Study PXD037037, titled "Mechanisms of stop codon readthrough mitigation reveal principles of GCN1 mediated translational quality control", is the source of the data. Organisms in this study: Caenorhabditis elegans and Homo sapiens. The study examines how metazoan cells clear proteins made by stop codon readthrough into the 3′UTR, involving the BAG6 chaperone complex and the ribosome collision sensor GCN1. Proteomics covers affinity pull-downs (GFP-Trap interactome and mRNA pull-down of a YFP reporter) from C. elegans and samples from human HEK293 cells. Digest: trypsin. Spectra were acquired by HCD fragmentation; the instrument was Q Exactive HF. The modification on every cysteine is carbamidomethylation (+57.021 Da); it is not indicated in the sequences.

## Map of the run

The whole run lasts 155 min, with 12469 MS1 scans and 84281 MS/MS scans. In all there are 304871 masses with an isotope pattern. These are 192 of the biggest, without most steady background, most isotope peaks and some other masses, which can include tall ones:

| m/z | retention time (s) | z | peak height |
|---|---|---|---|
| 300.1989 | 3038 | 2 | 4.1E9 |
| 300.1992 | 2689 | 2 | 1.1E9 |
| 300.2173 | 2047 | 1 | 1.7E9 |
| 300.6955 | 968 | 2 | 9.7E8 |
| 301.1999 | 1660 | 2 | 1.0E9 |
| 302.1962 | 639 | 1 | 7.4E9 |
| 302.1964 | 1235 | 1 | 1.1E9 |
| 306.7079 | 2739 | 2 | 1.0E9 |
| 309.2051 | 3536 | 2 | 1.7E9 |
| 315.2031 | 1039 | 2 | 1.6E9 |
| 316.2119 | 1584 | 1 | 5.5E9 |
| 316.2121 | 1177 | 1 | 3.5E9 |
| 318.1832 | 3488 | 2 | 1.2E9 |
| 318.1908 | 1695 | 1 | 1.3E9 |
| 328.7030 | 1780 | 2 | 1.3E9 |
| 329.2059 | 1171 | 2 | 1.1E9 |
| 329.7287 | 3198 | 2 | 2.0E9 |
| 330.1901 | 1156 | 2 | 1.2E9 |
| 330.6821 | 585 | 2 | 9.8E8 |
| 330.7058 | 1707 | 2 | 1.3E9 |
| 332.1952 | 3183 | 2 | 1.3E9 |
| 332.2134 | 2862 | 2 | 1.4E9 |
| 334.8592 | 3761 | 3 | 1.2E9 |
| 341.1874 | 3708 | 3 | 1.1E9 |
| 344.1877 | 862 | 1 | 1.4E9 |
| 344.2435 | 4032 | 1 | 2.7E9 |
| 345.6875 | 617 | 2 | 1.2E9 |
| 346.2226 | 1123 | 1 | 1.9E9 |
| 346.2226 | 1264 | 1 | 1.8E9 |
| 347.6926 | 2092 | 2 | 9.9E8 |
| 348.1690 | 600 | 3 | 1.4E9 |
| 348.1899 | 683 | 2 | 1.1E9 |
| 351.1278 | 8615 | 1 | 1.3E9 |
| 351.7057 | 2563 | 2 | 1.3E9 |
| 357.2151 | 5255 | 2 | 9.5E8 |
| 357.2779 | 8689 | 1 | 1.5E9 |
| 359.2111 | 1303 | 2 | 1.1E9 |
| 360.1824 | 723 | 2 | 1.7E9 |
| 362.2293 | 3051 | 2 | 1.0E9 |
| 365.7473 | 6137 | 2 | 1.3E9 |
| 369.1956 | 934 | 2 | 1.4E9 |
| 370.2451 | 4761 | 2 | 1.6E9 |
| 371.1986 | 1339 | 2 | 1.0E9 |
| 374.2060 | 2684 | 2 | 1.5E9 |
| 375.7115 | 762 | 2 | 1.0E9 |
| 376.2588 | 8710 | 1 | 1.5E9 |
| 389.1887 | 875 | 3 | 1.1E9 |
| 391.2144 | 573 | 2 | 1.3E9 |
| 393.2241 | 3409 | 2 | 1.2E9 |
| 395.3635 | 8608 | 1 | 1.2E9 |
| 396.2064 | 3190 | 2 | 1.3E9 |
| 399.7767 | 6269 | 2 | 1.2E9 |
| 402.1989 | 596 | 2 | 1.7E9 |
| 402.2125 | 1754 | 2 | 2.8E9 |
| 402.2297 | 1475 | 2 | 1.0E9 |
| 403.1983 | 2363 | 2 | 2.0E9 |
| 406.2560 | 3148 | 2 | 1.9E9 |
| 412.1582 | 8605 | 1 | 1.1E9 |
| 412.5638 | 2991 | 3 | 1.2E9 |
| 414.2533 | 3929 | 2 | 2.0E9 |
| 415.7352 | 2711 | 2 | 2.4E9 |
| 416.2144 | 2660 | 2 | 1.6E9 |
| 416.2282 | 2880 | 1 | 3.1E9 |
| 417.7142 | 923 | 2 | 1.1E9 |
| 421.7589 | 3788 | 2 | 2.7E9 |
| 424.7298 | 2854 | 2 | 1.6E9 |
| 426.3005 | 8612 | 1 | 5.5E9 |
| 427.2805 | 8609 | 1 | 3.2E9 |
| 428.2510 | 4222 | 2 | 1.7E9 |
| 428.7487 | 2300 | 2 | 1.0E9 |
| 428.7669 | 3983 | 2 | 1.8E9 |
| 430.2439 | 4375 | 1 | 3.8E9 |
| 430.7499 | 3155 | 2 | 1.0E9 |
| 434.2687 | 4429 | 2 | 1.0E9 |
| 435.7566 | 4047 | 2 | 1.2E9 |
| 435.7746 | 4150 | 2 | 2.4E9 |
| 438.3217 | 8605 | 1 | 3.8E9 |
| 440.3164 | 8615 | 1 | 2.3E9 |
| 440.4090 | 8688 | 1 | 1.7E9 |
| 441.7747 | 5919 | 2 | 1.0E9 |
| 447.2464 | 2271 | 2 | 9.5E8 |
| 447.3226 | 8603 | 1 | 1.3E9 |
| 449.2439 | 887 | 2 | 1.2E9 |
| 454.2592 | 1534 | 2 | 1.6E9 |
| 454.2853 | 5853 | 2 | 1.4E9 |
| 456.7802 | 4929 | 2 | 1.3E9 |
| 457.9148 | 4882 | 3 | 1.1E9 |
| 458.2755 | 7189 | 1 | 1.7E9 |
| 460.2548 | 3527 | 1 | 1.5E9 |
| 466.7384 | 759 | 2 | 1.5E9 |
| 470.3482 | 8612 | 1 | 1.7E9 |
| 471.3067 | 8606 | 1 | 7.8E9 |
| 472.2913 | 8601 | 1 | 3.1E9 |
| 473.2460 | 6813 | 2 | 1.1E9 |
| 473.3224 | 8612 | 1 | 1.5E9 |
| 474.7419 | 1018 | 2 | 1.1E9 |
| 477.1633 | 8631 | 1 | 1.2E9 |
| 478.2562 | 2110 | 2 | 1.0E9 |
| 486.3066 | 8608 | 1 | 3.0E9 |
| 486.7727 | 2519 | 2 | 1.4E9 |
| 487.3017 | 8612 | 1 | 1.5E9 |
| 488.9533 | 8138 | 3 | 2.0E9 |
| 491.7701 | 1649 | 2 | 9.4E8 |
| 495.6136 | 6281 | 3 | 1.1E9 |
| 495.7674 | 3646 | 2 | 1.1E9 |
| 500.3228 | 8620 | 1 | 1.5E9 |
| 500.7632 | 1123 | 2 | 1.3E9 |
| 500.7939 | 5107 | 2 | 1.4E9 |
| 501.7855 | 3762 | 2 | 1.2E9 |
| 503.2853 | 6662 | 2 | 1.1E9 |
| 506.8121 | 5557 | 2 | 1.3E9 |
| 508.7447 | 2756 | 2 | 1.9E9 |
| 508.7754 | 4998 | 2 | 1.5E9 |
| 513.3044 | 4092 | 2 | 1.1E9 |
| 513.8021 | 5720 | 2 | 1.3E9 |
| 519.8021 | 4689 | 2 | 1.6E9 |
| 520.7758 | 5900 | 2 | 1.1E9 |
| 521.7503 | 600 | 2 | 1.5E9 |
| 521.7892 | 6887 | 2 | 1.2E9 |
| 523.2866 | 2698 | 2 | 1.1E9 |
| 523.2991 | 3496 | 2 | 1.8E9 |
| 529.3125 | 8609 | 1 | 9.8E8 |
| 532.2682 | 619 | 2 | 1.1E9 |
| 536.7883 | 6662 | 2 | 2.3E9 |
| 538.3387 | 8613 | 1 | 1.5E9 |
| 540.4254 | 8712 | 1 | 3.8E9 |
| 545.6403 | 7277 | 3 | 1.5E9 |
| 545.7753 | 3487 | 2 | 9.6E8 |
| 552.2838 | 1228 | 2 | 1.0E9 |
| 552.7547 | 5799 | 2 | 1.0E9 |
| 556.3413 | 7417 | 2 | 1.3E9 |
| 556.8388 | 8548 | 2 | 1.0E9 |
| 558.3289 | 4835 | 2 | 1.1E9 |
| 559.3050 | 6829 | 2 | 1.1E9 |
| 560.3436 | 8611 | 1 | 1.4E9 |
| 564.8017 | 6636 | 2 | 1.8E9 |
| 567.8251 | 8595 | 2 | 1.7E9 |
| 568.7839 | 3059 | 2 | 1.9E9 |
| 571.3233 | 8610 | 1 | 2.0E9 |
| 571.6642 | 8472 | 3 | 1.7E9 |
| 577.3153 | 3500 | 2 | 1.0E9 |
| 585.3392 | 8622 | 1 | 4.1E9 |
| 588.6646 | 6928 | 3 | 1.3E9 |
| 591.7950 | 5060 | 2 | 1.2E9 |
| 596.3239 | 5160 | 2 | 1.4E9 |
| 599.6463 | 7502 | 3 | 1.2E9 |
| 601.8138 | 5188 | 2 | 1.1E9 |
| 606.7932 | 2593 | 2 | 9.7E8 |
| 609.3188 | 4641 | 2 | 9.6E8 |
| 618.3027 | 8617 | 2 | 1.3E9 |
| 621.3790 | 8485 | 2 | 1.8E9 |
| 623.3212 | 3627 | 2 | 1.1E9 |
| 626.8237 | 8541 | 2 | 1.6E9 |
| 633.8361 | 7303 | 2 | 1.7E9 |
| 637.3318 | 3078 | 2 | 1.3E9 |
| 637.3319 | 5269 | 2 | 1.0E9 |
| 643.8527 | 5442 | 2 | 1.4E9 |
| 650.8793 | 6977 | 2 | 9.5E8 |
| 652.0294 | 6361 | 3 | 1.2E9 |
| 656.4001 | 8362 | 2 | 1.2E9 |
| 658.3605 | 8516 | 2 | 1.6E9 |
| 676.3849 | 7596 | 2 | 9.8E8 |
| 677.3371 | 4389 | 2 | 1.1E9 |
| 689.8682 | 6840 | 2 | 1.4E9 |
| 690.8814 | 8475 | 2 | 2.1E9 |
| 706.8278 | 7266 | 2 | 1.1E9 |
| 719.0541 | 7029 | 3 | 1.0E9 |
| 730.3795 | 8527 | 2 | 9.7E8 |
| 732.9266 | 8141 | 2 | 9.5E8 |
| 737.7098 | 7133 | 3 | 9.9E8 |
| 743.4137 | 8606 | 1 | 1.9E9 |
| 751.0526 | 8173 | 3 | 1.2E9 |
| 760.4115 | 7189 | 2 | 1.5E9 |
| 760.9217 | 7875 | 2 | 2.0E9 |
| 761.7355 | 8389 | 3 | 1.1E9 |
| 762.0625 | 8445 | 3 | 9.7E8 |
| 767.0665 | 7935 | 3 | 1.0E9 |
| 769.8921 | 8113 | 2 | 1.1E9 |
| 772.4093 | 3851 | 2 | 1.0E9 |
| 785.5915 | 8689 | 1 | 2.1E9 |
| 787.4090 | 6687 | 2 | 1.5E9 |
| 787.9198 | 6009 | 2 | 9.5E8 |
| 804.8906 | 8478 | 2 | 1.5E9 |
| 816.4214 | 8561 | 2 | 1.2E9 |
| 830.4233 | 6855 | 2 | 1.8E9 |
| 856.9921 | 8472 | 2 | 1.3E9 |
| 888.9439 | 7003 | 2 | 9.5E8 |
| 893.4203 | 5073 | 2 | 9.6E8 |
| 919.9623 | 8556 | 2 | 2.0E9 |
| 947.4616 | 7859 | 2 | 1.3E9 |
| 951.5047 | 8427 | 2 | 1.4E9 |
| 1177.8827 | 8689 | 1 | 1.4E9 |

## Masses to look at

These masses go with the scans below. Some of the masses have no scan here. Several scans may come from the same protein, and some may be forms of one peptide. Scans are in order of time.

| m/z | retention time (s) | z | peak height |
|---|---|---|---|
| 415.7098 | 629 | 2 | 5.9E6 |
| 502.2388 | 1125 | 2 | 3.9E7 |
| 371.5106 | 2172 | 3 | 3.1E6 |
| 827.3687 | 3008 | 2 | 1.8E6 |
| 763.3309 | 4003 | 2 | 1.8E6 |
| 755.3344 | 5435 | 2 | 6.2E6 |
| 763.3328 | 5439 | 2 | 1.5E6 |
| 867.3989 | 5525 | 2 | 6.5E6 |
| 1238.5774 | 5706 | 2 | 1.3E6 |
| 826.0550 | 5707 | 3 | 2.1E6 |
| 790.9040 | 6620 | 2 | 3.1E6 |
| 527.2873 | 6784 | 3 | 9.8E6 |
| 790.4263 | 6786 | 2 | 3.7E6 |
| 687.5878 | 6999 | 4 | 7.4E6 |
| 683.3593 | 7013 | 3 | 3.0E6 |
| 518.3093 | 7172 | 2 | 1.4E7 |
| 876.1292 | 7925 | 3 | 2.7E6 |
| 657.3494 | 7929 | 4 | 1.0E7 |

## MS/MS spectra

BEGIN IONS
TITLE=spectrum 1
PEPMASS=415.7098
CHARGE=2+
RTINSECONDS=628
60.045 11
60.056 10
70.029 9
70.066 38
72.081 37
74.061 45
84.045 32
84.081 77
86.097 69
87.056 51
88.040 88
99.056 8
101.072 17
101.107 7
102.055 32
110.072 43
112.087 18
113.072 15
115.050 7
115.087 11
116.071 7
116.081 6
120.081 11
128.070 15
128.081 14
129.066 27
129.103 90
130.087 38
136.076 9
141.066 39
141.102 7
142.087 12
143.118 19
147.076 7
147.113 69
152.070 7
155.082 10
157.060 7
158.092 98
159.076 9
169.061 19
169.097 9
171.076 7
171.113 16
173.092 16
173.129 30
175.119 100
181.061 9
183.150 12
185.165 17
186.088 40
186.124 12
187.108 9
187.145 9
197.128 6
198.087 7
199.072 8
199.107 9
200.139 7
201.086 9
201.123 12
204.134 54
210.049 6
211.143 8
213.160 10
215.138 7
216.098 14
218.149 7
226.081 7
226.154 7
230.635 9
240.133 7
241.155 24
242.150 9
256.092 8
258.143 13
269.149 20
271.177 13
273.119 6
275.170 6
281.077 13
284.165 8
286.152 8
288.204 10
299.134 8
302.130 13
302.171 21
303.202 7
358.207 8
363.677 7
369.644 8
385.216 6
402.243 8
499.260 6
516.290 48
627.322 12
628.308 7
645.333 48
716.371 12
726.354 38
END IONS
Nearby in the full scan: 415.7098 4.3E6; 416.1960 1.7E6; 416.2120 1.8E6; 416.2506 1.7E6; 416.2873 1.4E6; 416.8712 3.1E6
Proposed peptide: NAENNLR [0.99]
Matched peaks: y1 +R (175.119), y2 +L (288.204), y3 +N (402.243), y4 +N (516.290), y5 +E (645.333), y6 +A (716.371), b2 +NA (186.088), y2-NH3 (271.177), y3-NH3 (385.216), y4-NH3 (499.260), y5-H2O (627.322), y5-NH3 (628.308), b2-NH3 (169.061), a1 (87.056), a2 (158.092), E-H2O immonium (84.045), L/I immonium (86.097), E immonium (102.055), R-NH3 immonium (112.087)

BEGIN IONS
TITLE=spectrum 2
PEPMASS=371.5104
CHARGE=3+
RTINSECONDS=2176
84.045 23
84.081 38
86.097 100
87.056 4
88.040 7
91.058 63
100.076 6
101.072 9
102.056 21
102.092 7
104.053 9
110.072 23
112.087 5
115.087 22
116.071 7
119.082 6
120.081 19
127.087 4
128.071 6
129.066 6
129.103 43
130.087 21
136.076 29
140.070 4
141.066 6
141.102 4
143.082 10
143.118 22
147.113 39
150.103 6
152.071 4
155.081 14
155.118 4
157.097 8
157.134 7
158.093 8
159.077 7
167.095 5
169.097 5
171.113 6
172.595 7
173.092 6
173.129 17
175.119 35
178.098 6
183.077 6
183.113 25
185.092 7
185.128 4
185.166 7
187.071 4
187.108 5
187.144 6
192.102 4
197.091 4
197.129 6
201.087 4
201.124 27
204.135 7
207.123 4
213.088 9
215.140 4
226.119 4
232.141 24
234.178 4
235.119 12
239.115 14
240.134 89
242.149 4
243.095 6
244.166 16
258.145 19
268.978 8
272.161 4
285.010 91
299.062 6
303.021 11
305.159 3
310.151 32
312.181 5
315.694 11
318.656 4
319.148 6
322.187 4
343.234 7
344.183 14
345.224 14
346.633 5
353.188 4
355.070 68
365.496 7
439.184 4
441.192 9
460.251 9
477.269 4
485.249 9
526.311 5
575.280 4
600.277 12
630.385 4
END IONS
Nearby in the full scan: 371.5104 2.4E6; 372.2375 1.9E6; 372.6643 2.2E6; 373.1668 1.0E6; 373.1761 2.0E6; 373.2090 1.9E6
Proposed peptide: THAMPDDLGR [0.99]
Matched peaks: y1 +R (175.119), y2 +G (232.141), y3 +L (345.224), y4 +D (460.251), y5 +D (575.280), b2 +TH (239.115), b3 +A (310.151), b4 +M (441.192), y1-NH3 (158.093), L/I immonium (86.097), D immonium (88.040), M immonium (104.053), H immonium (110.072), R-NH3 immonium (112.087)

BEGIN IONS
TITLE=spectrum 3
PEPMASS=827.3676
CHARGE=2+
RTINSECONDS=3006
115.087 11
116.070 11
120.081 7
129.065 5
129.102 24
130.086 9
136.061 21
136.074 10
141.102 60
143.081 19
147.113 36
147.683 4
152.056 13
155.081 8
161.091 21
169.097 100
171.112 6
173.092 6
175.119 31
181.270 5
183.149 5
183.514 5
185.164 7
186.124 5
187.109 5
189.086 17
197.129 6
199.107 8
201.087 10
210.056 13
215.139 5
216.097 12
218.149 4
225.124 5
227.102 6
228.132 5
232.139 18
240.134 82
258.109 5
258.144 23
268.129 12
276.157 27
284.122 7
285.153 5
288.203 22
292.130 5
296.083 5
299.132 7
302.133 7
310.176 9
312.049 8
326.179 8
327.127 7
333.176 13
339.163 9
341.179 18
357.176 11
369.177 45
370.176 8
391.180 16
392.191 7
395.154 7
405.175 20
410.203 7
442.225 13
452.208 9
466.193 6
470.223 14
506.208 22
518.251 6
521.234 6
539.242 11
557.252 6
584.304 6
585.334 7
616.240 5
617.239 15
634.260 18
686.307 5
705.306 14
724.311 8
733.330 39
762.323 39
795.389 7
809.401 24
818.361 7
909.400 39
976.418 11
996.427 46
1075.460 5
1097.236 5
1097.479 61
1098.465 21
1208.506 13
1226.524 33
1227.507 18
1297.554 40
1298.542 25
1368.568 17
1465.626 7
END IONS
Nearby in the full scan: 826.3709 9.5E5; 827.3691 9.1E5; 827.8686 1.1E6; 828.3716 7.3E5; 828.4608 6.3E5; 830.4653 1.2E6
Proposed peptide: STPAAETSFGAQDDEK [0.99]
Matched peaks: y1 +K (147.113), y2 +E (276.157), y3 +D (391.180), y4 +D (506.208), y5 +Q (634.260), y6 +A (705.306), y7 +G (762.323), y8 +F (909.400), y9 +S (996.427), y10 +T (1097.479), y11 +E (1226.524), y12 +A (1297.554), y13 +A (1368.568), y14 +P (1465.626), y14++ (733.330), b2 +ST (189.086), b4 +PA (357.176), b6 +AE (557.252), y1-H2O (129.102), y1-NH3 (130.086), y5-NH3 (617.239), y11-H2O (1208.506), y14-H2O++ (724.311), b3-H2O (268.129), b4-H2O (339.163), b5-H2O (410.203), b6-H2O (539.242), a2 (161.091), a3 (258.144), precursor-H2O++ (818.361), int. AA-CO (115.087), int. GA (129.065), int. PA-CO (141.102), int. AA (143.081), int. PA (169.097), int. TP-CO (171.112), int. AE-CO (173.092), int. TP (199.107), int. AE (201.087), int. PAA (240.134), int. AET-H2O (284.122), int. SFG (292.130), int. AET (302.133), int. TPAA (341.179), int. PAAE (369.177), int. PAAET (470.223), F immonium (120.081)

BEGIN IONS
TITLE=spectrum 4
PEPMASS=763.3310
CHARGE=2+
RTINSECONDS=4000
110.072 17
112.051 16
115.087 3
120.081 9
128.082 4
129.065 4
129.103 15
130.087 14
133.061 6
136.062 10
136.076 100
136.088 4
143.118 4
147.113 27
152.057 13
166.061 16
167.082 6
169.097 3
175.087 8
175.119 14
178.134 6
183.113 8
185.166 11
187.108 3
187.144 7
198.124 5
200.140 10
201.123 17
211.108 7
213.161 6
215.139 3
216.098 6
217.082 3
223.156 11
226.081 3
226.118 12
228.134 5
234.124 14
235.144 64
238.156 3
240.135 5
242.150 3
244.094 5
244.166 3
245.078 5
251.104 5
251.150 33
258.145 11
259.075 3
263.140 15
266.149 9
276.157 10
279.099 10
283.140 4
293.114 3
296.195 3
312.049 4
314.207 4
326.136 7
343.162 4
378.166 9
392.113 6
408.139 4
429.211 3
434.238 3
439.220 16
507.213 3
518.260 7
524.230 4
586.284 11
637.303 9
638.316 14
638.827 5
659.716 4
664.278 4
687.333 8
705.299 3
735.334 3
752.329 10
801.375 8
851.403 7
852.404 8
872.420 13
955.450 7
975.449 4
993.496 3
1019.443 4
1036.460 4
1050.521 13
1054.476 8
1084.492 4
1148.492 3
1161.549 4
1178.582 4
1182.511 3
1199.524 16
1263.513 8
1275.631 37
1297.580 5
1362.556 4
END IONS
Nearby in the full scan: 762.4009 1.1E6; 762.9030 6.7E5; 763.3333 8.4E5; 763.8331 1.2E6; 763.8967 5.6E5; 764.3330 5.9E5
Proposed peptide: VYDEM(+15.99)ANTFYEK [0.99]
Matched peaks: y1 +K (147.113), y2 +E (276.157), y3 +Y (439.220), y4 +F (586.284), y5 +T (687.333), y6 +N (801.375), y7 +A (872.420), y8 +M(+15.99) (1019.443), y9 +E (1148.492), y10 +D (1263.513), b2 +VY (263.140), b3 +D (378.166), b4 +E (507.213), y1-H2O (129.103), y1-NH3 (130.087), y2-H2O (258.145), y8-CH4SO (955.450), y9-CH4SO (1084.492), y10-CH4SO (1199.524), a2 (235.144), int. DEM(+15.99) (392.113), int. YDE (408.139), F immonium (120.081), Y immonium (136.076)

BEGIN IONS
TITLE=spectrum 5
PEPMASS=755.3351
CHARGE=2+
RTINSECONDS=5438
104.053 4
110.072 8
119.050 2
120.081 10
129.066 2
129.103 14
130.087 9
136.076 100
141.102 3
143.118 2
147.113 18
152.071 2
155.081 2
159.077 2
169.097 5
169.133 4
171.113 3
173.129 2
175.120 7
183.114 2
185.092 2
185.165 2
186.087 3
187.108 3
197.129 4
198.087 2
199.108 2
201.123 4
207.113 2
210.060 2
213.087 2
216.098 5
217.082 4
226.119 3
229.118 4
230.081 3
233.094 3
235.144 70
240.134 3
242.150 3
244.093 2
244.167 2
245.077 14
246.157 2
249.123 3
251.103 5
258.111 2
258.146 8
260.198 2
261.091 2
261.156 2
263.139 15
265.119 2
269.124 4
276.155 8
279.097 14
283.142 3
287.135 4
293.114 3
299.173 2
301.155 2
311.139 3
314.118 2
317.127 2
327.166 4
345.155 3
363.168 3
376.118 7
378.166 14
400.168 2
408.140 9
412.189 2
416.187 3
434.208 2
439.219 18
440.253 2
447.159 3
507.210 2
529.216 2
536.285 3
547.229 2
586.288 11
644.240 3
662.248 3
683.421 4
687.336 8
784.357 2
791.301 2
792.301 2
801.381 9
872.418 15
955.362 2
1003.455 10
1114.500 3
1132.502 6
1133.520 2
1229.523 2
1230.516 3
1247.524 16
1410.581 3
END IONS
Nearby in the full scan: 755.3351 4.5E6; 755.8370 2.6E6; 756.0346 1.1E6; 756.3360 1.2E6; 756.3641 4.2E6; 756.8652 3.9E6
Relative to scan 4, the neutral mass is about 15.99 Da lighter. Recurring here: that scan's b4, y1, y2, y3, y4, y5, y6 and y7. Moved by the same mass: scan 4's y8 to 1003.455, y9 to 1132.502, y10 to 1247.524.
Proposed peptide: VYDEMANTFYEK [0.99]
Matched peaks: y1 +K (147.113), y2 +E (276.155), y3 +Y (439.219), y4 +F (586.288), y5 +T (687.336), y6 +N (801.381), y7 +A (872.418), y8 +M (1003.455), y9 +E (1132.502), y10 +D (1247.524), y11 +Y (1410.581), b2 +VY (263.139), b3 +D (378.166), b4 +E (507.210), y1-H2O (129.103), y1-NH3 (130.087), y2-H2O (258.146), y6-NH3 (784.357), y10-H2O (1229.523), a2 (235.144), int. AN (186.087), int. NT-H2O (198.087), int. NT (216.098), int. DE-CO (217.082), int. EM-CO (233.094), int. DE (245.077), int. TF (249.123), int. YD-CO (251.103), int. EM (261.091), int. YE-CO (265.119), int. ANT-H2O (269.124), int. YD (279.097), int. ANT (287.135), int. YE (293.114), int. FY (311.139), int. MAN (317.127), int. NTF-H2O (345.155), int. NTF (363.168), int. DEM (376.118), int. YDE (408.140), int. TFY (412.189), M immonium (104.053), F immonium (120.081), Y immonium (136.076)

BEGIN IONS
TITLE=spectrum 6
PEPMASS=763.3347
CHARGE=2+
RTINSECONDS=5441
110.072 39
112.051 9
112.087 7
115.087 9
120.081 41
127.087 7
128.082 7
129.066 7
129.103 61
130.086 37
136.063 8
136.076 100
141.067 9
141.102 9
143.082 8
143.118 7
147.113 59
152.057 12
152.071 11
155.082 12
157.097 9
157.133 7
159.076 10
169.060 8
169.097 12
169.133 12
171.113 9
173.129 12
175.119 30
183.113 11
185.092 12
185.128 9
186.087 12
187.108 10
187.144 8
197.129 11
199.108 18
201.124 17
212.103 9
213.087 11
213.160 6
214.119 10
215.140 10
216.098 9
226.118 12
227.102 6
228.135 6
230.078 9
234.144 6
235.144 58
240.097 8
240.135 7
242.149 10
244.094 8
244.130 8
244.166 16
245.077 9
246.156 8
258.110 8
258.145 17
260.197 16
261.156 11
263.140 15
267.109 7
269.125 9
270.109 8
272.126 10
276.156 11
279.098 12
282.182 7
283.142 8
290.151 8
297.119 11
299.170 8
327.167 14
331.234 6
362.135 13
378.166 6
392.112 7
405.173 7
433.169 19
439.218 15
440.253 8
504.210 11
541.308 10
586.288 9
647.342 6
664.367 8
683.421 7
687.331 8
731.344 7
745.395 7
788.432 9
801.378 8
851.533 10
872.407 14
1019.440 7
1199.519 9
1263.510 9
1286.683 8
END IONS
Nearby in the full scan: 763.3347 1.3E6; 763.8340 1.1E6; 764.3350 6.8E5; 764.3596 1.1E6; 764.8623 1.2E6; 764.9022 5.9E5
Same precursor as scan 4, but 24 min later. Shared peaks include scan 4's y2, y3, y4, y5, y6, y7, y8 and y10.
Proposed peptide: VYDEM(+15.99)ANTFYEK [0.99]
Matched peaks: y1 +K (147.113), y2 +E (276.156), y3 +Y (439.218), y4 +F (586.288), y5 +T (687.331), y6 +N (801.378), y7 +A (872.407), y8 +M(+15.99) (1019.440), y10 +DE (1263.510), b2 +VY (263.140), b3 +D (378.166), y1-H2O (129.103), y1-NH3 (130.086), y2-H2O (258.145), y10-CH4SO (1199.519), a2 (235.144), int. DEM(+15.99) (392.112), F immonium (120.081), Y immonium (136.076)

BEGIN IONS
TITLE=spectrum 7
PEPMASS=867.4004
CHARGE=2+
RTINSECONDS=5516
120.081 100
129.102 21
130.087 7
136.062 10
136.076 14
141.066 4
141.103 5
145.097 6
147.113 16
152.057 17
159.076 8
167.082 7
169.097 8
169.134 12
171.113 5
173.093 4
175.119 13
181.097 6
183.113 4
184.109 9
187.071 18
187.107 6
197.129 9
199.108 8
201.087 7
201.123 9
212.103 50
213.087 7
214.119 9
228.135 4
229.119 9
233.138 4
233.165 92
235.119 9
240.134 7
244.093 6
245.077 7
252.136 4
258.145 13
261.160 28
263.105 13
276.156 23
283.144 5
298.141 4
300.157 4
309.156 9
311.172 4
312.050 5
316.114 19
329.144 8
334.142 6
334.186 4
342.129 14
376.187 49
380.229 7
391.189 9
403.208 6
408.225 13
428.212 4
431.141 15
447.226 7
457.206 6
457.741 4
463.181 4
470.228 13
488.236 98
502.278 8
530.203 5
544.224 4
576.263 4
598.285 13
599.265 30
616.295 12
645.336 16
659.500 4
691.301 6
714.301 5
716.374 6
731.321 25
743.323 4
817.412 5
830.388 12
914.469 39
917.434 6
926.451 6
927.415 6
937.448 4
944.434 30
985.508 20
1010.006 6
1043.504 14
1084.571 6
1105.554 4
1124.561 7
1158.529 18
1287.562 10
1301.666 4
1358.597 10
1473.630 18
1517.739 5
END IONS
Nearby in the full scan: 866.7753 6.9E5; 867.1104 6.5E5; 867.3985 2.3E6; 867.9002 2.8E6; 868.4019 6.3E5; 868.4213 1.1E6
Proposed peptide: FLDAEDVNVDQPDEK [0.99]
Matched peaks: y1 +K (147.113), y2 +E (276.156), y3 +D (391.189), y4 +P (488.236), y5 +Q (616.295), y6 +D (731.321), y7 +V (830.388), y8 +N (944.434), y9 +V (1043.504), y10 +D (1158.529), y11 +E (1287.562), y12 +A (1358.597), y13 +D (1473.630), b2 +FL (261.160), b3 +D (376.187), b4 +A (447.226), b5 +E (576.263), b6 +D (691.301), y1-H2O (129.102), y1-NH3 (130.087), y2-H2O (258.145), y4-H2O (470.228), y5-H2O (598.285), y5-NH3 (599.265), y6-NH3 (714.301), y8-NH3 (927.415), a2 (233.165), int. DA-CO (159.076), int. AE-CO (173.093), int. DA (187.071), int. AE (201.087), int. LD-CO (201.123), int. PD (213.087), int. VN (214.119), int. LD (229.119), int. DQ (244.093), int. ED (245.077), int. LDA (300.157), int. DAE (316.114), int. DVN (329.144), int. PDE (342.129), int. DVNV (428.212), int. DAED (431.141), int. NVDQ (457.206), F immonium (120.081)

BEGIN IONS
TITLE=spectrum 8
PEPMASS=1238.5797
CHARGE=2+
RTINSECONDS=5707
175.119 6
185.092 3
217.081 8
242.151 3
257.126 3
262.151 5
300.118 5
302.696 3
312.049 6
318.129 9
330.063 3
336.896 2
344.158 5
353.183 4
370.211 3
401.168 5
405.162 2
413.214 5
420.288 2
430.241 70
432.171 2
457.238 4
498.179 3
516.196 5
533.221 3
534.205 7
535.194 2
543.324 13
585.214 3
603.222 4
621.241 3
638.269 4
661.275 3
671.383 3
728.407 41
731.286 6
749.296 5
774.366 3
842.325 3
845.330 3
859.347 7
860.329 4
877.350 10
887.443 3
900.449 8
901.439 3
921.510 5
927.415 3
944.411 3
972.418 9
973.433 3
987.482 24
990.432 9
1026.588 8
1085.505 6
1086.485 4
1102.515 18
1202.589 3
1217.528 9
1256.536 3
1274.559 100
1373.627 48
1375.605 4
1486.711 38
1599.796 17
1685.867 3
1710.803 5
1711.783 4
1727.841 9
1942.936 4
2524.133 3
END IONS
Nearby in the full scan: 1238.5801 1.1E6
Proposed peptide: SETTDSQQLLVGDDSGDGQLPASR [0.99]
Matched peaks: y1 +R (175.119), y2 +S (262.151), y4 +PA (430.241), y5 +L (543.324), y6 +Q (671.383), y7 +G (728.407), y9 +GD (900.449), y10 +S (987.482), y11 +D (1102.515), y12 +D (1217.528), y13 +G (1274.559), y14 +V (1373.627), y15 +L (1486.711), y16 +L (1599.796), y17 +Q (1727.841), y19 +SQ (1942.936), b2 +SE (217.081), b3 +T (318.129), b5 +TD (534.205), b6 +S (621.241), b7 +Q (749.296), b8 +Q (877.350), b9 +L (990.432), b11 +LV (1202.589), y4-NH3 (413.214), y13-H2O (1256.536), b3-H2O (300.118), b4-H2O (401.168), b5-H2O (516.196), b6-H2O (603.222), b7-H2O (731.286), b8-H2O (859.347), b8-NH3 (860.329), b9-H2O (972.418), b10-H2O (1085.505), b10-NH3 (1086.485), int. QL (242.151), int. QQ (257.126), int. SQQ (344.158), int. TTDS (405.162), int. TDSQ (432.171), int. SQQL (457.238)

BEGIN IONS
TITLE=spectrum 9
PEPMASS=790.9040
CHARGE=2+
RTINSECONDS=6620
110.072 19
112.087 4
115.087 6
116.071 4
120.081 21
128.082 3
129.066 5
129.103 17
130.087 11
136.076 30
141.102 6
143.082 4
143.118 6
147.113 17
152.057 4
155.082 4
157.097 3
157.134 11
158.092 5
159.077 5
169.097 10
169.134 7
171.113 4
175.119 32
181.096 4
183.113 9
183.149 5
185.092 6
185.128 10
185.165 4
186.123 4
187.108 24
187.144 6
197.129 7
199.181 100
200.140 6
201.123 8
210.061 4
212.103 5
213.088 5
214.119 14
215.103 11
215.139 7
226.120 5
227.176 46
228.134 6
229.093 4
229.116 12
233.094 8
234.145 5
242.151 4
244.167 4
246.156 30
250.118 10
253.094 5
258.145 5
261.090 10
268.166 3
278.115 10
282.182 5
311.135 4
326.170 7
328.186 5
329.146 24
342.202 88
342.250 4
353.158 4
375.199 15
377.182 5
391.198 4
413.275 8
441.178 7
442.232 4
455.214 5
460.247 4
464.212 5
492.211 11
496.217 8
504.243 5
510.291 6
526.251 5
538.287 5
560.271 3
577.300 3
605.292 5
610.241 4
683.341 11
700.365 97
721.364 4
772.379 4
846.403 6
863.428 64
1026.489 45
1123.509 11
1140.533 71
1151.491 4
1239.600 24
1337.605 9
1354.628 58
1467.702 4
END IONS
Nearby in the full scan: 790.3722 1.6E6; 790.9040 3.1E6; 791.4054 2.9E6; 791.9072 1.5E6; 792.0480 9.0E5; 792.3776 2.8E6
Proposed peptide: IIDVNYYPVEEAR [0.99]
Matched peaks: y1 +R (175.119), y2 +A (246.156), y3 +E (375.199), y4 +E (504.243), y6 +PV (700.365), y7 +Y (863.428), y8 +Y (1026.489), y9 +N (1140.533), y10 +V (1239.600), y11 +D (1354.628), y12 +I (1467.702), b2 +II (227.176), b3 +D (342.202), y1-NH3 (158.092), y6-NH3 (683.341), y7-NH3 (846.403), y9-NH3 (1123.509), y11-NH3 (1337.605), b5-NH3 (538.287), a2 (199.181), int. PV-CO (169.134), int. VN-CO (186.123), int. DV-CO (187.108), int. PV (197.129), int. VN (214.119), int. DV (215.103), int. NY-CO (250.118), int. NY (278.115), int. PVE (326.170), int. IDV (328.186), int. DVN (329.146), int. VNY (377.182), int. NYY (441.178), int. IDVN (442.232), int. PVEE (455.214), int. DVNY (492.211), int. PVEEA (526.251), R-NH3 immonium (112.087), Y immonium (136.076)

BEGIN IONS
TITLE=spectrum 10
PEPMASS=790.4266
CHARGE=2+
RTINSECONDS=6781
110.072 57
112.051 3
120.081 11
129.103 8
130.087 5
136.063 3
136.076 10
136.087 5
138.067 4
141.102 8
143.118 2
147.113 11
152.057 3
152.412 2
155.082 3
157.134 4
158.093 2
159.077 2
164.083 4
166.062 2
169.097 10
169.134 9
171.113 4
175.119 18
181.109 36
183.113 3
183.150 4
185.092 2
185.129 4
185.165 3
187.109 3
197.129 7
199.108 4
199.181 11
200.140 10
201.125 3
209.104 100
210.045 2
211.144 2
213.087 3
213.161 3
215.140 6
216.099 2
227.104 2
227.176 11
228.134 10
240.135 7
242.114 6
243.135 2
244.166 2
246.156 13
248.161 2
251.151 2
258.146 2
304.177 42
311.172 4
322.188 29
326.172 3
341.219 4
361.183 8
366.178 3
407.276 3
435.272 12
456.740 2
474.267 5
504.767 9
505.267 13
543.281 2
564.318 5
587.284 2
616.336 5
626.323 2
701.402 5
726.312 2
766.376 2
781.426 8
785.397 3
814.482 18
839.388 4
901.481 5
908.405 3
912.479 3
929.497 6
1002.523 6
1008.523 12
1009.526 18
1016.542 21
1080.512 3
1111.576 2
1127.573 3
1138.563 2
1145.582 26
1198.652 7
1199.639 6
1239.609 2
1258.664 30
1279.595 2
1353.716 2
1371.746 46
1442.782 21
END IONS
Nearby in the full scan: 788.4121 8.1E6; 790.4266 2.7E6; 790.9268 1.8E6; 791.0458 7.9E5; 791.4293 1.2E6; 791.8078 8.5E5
Proposed peptide: HALLESDINIIGER [0.99]
Matched peaks: y1 +R (175.119), y3 +GE (361.183), y4 +I (474.267), y6 +NI (701.402), y7 +I (814.482), y8 +D (929.497), y9 +S (1016.542), y10 +E (1145.582), y11 +L (1258.664), y12 +L (1371.746), y13 +A (1442.782), b2 +HA (209.104), b3 +L (322.188), b4 +L (435.272), b5 +E (564.318), b7 +SD (766.376), y1-NH3 (158.093), y8-NH3 (912.479), y8-NH3++ (456.740), y10-H2O (1127.573), b3-H2O (304.177), a2 (181.109), a4 (407.276), precursor-H2O++ (781.426), int. IG-CO (143.118), int. AL-CO (157.134), int. IG (171.113), int. AL (185.129), int. LL-CO (199.181), int. IN-CO (200.140), int. LE-CO (215.140), int. LL (227.176), int. IN (228.134), int. LE (243.135), int. INI (341.219), H immonium (110.072)

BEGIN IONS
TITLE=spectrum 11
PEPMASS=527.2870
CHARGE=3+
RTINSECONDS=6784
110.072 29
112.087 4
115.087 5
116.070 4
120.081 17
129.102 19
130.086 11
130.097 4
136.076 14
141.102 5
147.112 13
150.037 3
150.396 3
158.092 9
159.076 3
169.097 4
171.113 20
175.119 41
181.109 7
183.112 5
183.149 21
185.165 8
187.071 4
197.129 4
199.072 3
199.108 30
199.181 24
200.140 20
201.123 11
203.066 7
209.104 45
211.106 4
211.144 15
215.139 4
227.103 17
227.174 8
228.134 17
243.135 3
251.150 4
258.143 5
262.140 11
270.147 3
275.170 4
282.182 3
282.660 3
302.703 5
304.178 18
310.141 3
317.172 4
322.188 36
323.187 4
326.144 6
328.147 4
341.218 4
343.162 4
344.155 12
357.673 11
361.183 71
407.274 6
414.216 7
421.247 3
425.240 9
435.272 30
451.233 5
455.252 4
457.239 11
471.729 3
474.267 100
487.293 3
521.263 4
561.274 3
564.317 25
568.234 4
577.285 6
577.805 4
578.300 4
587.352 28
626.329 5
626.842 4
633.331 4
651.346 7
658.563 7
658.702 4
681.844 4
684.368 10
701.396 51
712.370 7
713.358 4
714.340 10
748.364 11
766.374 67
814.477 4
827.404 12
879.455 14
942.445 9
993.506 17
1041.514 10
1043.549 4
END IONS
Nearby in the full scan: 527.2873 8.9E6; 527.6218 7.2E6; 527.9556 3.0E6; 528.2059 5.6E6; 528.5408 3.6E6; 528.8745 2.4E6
The same neutral mass as scan 10, in a different charge state and at about the same time. The peaks in common include scan 10's b4, b5, b7, y1, y3, y4, y6 and y7.
Proposed peptide: HALLESDINIIGER [0.99]
Matched peaks: y1 +R (175.119), y3 +GE (361.183), y4 +I (474.267), y5 +I (587.352), y6 +N (701.396), y7 +I (814.477), b2 +HA (209.104), b3 +L (322.188), b4 +L (435.272), b5 +E (564.317), b5++ (282.660), b6 +S (651.346), b7 +D (766.374), b8 +I (879.455), b9 +N (993.506), y1-NH3 (158.092), y3-NH3 (344.155), y4-NH3 (457.239), y6-NH3 (684.368), b3-H2O (304.178), b6-H2O (633.331), b6-H2O++ (317.172), b7-H2O (748.364), a2 (181.109), a4 (407.274), int. GE-CO (159.076), int. IG (171.113), int. GE (187.071), int. LL-CO (199.181), int. IN-CO (200.140), int. SD (203.066), int. LE-CO (215.139), int. LL (227.174), int. IN (228.134), int. LE (243.135), int. INI (341.218), int. DIN (343.162), H immonium (110.072), R-NH3 immonium (112.087)

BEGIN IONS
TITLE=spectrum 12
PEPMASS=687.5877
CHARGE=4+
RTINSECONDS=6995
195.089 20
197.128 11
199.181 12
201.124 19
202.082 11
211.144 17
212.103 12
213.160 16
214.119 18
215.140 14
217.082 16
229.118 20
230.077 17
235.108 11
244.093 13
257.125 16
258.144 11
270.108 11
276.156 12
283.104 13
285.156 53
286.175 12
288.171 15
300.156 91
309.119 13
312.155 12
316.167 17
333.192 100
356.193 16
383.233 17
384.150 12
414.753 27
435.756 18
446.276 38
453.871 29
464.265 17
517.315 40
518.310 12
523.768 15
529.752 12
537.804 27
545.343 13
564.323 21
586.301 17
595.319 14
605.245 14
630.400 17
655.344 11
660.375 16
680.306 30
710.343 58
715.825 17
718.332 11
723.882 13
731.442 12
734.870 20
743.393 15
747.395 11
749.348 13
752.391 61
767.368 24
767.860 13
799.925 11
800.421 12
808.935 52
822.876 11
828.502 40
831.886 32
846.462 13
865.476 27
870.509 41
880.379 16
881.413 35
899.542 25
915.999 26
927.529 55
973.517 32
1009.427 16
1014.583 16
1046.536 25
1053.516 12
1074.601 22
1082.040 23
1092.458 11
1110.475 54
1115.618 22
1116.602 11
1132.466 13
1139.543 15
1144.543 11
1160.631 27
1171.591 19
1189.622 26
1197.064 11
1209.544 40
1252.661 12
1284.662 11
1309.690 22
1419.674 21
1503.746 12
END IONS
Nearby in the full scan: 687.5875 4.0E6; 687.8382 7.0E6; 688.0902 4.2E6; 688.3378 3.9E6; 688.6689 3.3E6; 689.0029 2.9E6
Proposed peptide: VANANDGCDTLIGHGHTDAPTIALWK [0.99]
Matched peaks: y2 +WK (333.192), y3 +L (446.276), y4 +A (517.315), y5 +I (630.400), y6 +T (731.442), y7 +P (828.502), y7++ (414.753), y8 +A (899.542), y10 +TD (1115.618), y11 +H (1252.661), y12 +G (1309.690), y12++ (655.344), y13++ +H (723.882), y14 +G (1503.746), y14++ (752.391), y15++ +I (808.935), y16++ +L (865.476), y17++ +T (915.999), y18++ +D (973.517), y19++ +C (1053.516), y20++ +G (1082.040), y21++ +D (1139.543), b3 +VAN (285.156), b4 +A (356.193), y2-NH3 (316.167), y14-H2O++ (743.393), y15-H2O++ (799.925), y15-NH3++ (800.421), int. ANA (257.125), int. TIA (286.175)

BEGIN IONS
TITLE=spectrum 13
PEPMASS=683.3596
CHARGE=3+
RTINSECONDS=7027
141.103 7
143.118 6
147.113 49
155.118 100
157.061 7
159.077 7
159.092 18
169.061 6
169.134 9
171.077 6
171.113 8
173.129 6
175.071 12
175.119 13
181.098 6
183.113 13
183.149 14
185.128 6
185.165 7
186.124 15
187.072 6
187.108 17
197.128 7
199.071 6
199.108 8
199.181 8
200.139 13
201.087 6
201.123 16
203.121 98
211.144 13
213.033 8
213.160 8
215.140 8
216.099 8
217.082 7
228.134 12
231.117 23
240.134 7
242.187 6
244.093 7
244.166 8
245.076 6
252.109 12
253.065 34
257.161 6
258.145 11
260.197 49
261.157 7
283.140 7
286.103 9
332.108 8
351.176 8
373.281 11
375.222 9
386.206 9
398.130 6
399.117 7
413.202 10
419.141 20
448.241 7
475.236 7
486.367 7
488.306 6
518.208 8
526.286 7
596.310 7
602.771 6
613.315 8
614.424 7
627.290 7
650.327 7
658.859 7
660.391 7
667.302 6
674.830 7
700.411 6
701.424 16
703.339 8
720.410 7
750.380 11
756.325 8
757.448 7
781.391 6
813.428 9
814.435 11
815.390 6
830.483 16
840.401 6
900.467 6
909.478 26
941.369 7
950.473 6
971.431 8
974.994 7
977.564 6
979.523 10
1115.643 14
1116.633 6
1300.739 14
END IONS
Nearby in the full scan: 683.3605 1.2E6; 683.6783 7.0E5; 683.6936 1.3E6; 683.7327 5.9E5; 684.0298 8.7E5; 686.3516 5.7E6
Proposed peptide: VMSSEDVGKDEGTVQLLLK [0.99]
Matched peaks: y1 +K (147.113), y2 +L (260.197), y3 +L (373.281), y4 +L (486.367), y5 +Q (614.424), y12 (1300.739), y13++ +V (700.411), y17++ (909.478), y18++ +M (974.994), b2 +VM (231.117), y2-H2O (242.187), y17-H2O++ (900.467), a2 (203.121), int. GTV-H2O (240.134), int. GTV (258.145), int. SED (332.108), int. GTVQ (386.206), int. SSED (419.141)

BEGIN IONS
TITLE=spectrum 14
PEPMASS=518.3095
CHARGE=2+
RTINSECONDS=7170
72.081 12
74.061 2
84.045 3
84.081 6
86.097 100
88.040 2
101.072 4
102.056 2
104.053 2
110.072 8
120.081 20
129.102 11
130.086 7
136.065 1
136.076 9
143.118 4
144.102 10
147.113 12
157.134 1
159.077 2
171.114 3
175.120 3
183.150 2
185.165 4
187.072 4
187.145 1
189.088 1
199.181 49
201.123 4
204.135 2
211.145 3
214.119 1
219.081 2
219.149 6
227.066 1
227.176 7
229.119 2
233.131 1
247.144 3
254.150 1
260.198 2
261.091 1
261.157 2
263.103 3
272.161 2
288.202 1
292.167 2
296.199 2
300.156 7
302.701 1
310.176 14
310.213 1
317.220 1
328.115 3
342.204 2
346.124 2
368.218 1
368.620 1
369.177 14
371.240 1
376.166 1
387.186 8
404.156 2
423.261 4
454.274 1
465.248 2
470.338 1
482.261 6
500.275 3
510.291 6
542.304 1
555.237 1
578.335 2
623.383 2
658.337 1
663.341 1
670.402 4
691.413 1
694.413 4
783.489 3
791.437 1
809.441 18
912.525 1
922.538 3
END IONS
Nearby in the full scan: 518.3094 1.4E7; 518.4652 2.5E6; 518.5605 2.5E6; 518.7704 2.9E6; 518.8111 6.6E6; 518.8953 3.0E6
Proposed peptide: LIDALSLYK [0.99]
Matched peaks: y1 +K (147.113), y2 +Y (310.176), y3 +L (423.261), y4 +S (510.291), y5 +L (623.383), y6 +A (694.413), y7 +D (809.441), b2 +LI (227.176), b3 +D (342.204), y1-H2O (129.102), y1-NH3 (130.086), y2-H2O (292.167), y7-H2O (791.437), a2 (199.181), int. DA-CO (159.077), int. DA (187.072), int. LS (201.123), int. ID (229.119), int. ALS-H2O (254.150), int. ALS (272.161), int. IDA (300.156), int. DALS (387.186), K-NH3 immonium (84.081), L/I immonium (86.097), D immonium (88.040), Y immonium (136.076)

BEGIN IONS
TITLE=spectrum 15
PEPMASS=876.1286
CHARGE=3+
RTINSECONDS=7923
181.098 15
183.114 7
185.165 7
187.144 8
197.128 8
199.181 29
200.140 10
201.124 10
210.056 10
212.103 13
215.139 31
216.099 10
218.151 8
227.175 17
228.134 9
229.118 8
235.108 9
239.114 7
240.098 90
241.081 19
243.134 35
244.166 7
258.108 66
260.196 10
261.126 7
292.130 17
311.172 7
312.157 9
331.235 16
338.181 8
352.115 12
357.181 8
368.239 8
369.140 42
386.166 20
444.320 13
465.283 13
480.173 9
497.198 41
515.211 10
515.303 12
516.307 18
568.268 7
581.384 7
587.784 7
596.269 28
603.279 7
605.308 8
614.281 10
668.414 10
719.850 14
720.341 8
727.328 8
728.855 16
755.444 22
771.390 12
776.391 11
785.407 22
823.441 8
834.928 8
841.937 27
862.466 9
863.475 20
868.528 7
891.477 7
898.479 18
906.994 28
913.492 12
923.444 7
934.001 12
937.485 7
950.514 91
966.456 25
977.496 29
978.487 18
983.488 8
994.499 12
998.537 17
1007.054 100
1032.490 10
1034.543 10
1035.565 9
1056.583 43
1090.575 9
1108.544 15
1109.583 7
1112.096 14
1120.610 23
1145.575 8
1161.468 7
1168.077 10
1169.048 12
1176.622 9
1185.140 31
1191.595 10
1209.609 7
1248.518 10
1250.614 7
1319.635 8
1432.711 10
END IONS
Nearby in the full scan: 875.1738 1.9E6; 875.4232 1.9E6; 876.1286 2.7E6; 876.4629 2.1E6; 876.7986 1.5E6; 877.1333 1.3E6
Proposed peptide: EQEQVLSSTDTGRDIVTVSHLLAK [0.99]
Matched peaks: y2 +AK (218.151), y3 +L (331.235), y4 +L (444.320), y5 +H (581.384), y6 +S (668.414), y8 +TV (868.528), y14++ (755.444), y16++ +TD (863.475), y17++ +S (906.994), y18++ +S (950.514), y19++ +L (1007.054), y20++ +V (1056.583), y21++ +Q (1120.610), y22++ +E (1185.140), b2 +EQ (258.108), b4 +EQ (515.211), b5 +V (614.281), y2-H2O (200.140), y2-NH3 (201.124), y17-NH3++ (898.479), y19-NH3++ (998.537), y21-NH3++ (1112.096), y22-NH3++ (1176.622), b2-H2O (240.098), b2-NH3 (241.081), b3-H2O (369.140), b4-H2O (497.198), b5-H2O (596.269), int. LL-CO (199.181), int. LL (227.175), int. QV (228.134), int. DI (229.118), int. SHL (338.181), int. QEQ (386.166)

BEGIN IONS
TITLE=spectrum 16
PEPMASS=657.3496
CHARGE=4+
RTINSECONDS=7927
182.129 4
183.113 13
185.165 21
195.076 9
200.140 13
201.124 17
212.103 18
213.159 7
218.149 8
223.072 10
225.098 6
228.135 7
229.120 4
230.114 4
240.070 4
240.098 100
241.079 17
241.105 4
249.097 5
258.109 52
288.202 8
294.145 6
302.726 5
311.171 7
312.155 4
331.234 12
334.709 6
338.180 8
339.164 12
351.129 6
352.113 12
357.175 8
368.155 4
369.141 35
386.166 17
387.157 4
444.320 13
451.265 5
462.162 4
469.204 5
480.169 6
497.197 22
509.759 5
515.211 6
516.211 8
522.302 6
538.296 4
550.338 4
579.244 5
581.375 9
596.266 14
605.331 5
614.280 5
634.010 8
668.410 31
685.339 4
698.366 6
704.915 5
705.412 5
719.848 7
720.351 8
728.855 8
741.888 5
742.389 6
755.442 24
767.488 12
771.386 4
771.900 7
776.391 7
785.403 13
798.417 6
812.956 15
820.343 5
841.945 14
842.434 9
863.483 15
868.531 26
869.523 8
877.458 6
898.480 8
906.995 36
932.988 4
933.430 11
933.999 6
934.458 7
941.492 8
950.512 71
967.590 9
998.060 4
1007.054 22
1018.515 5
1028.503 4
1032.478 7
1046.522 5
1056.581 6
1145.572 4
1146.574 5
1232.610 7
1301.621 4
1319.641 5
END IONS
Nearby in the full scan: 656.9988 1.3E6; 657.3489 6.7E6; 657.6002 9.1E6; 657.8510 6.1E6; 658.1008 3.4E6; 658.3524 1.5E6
Same neutral mass as scan 15, in a different charge state and at about the same time. Recurring here: scan 15's y6, y8, y14++, y16++, y17++, y18++, y19++ and y20++.
Proposed peptide: EQEQVLSSTDTGRDIVTVSHLLAK [0.99]
Matched peaks: y2 +AK (218.149), y3 +L (331.234), y4 +L (444.320), y5 +H (581.375), y6 +S (668.410), y6++ (334.709), y8 +TV (868.531), y9 +V (967.590), y13++ (704.915), y14++ +T (755.442), y15++ +D (812.956), y16++ +T (863.483), y17++ +S (906.995), y18++ +S (950.512), y18+++ (634.010), y19++ +L (1007.054), y20++ +V (1056.581), b2 +EQ (258.109), b4 +EQ (515.211), b5 +V (614.280), y2-H2O (200.140), y2-NH3 (201.124), y17-NH3++ (898.480), b2-H2O (240.098), b2-NH3 (241.079), b3-H2O (369.141), b4-H2O (497.197), b5-H2O (596.266), a2 (230.114), int. VL-CO (185.165), int. VL (213.159), int. SH (225.098), int. QV (228.135), int. DI (229.120), int. SHL (338.180), int. EQV-H2O (339.164), int. EQV (357.175), int. QEQ-H2O (368.155), int. QEQ (386.166), int. SHLL (451.265), y13++ 13C (705.412)

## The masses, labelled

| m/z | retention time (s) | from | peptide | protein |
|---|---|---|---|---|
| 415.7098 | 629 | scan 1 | NAENNLR | unc-70 |
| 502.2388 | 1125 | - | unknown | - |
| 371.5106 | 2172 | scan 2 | THAMPDDLGR | unc-70 |
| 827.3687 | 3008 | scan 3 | STPAAETSFGAQDDEK | a variant or close relative of unc-70 |
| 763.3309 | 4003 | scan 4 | VYDEM(+15.99)ANTFYEK | ddl-3 |
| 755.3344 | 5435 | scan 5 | VYDEMANTFYEK | ddl-3 |
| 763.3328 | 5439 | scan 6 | VYDEM(+15.99)ANTFYEK | ddl-3 |
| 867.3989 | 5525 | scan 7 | FLDAEDVNVDQPDEK | unc-70 |
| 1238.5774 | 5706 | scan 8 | SETTDSQQLLVGDDSGDGQLPASR | sftd-3 |
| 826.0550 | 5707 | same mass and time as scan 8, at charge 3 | SETTDSQQLLVGDDSGDGQLPASR | sftd-3 |
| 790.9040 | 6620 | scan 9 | IIDVNYYPVEEAR | rnr-1 |
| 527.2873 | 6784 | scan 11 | HALLESDINIIGER | unc-70 |
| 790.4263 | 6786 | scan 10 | HALLESDINIIGER | unc-70 |
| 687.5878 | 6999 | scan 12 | VANANDGCDTLIGHGHTDAPTIALWK | unc-70 |
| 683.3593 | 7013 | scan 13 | VMSSEDVGKDEGTVQLLLK | unc-70 |
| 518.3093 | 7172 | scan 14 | LIDALSLYK | unc-70 |
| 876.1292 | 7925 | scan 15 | EQEQVLSSTDTGRDIVTVSHLLAK | unc-70 |
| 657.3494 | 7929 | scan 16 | EQEQVLSSTDTGRDIVTVSHLLAK | unc-70 |

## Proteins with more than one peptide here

- Scans 1, 2, 3, 7, 10, 11, 12, 13, 14, 15 and 16: 9 peptides of Spectrin beta chain (unc-70, E0AHA7) or of its close relatives.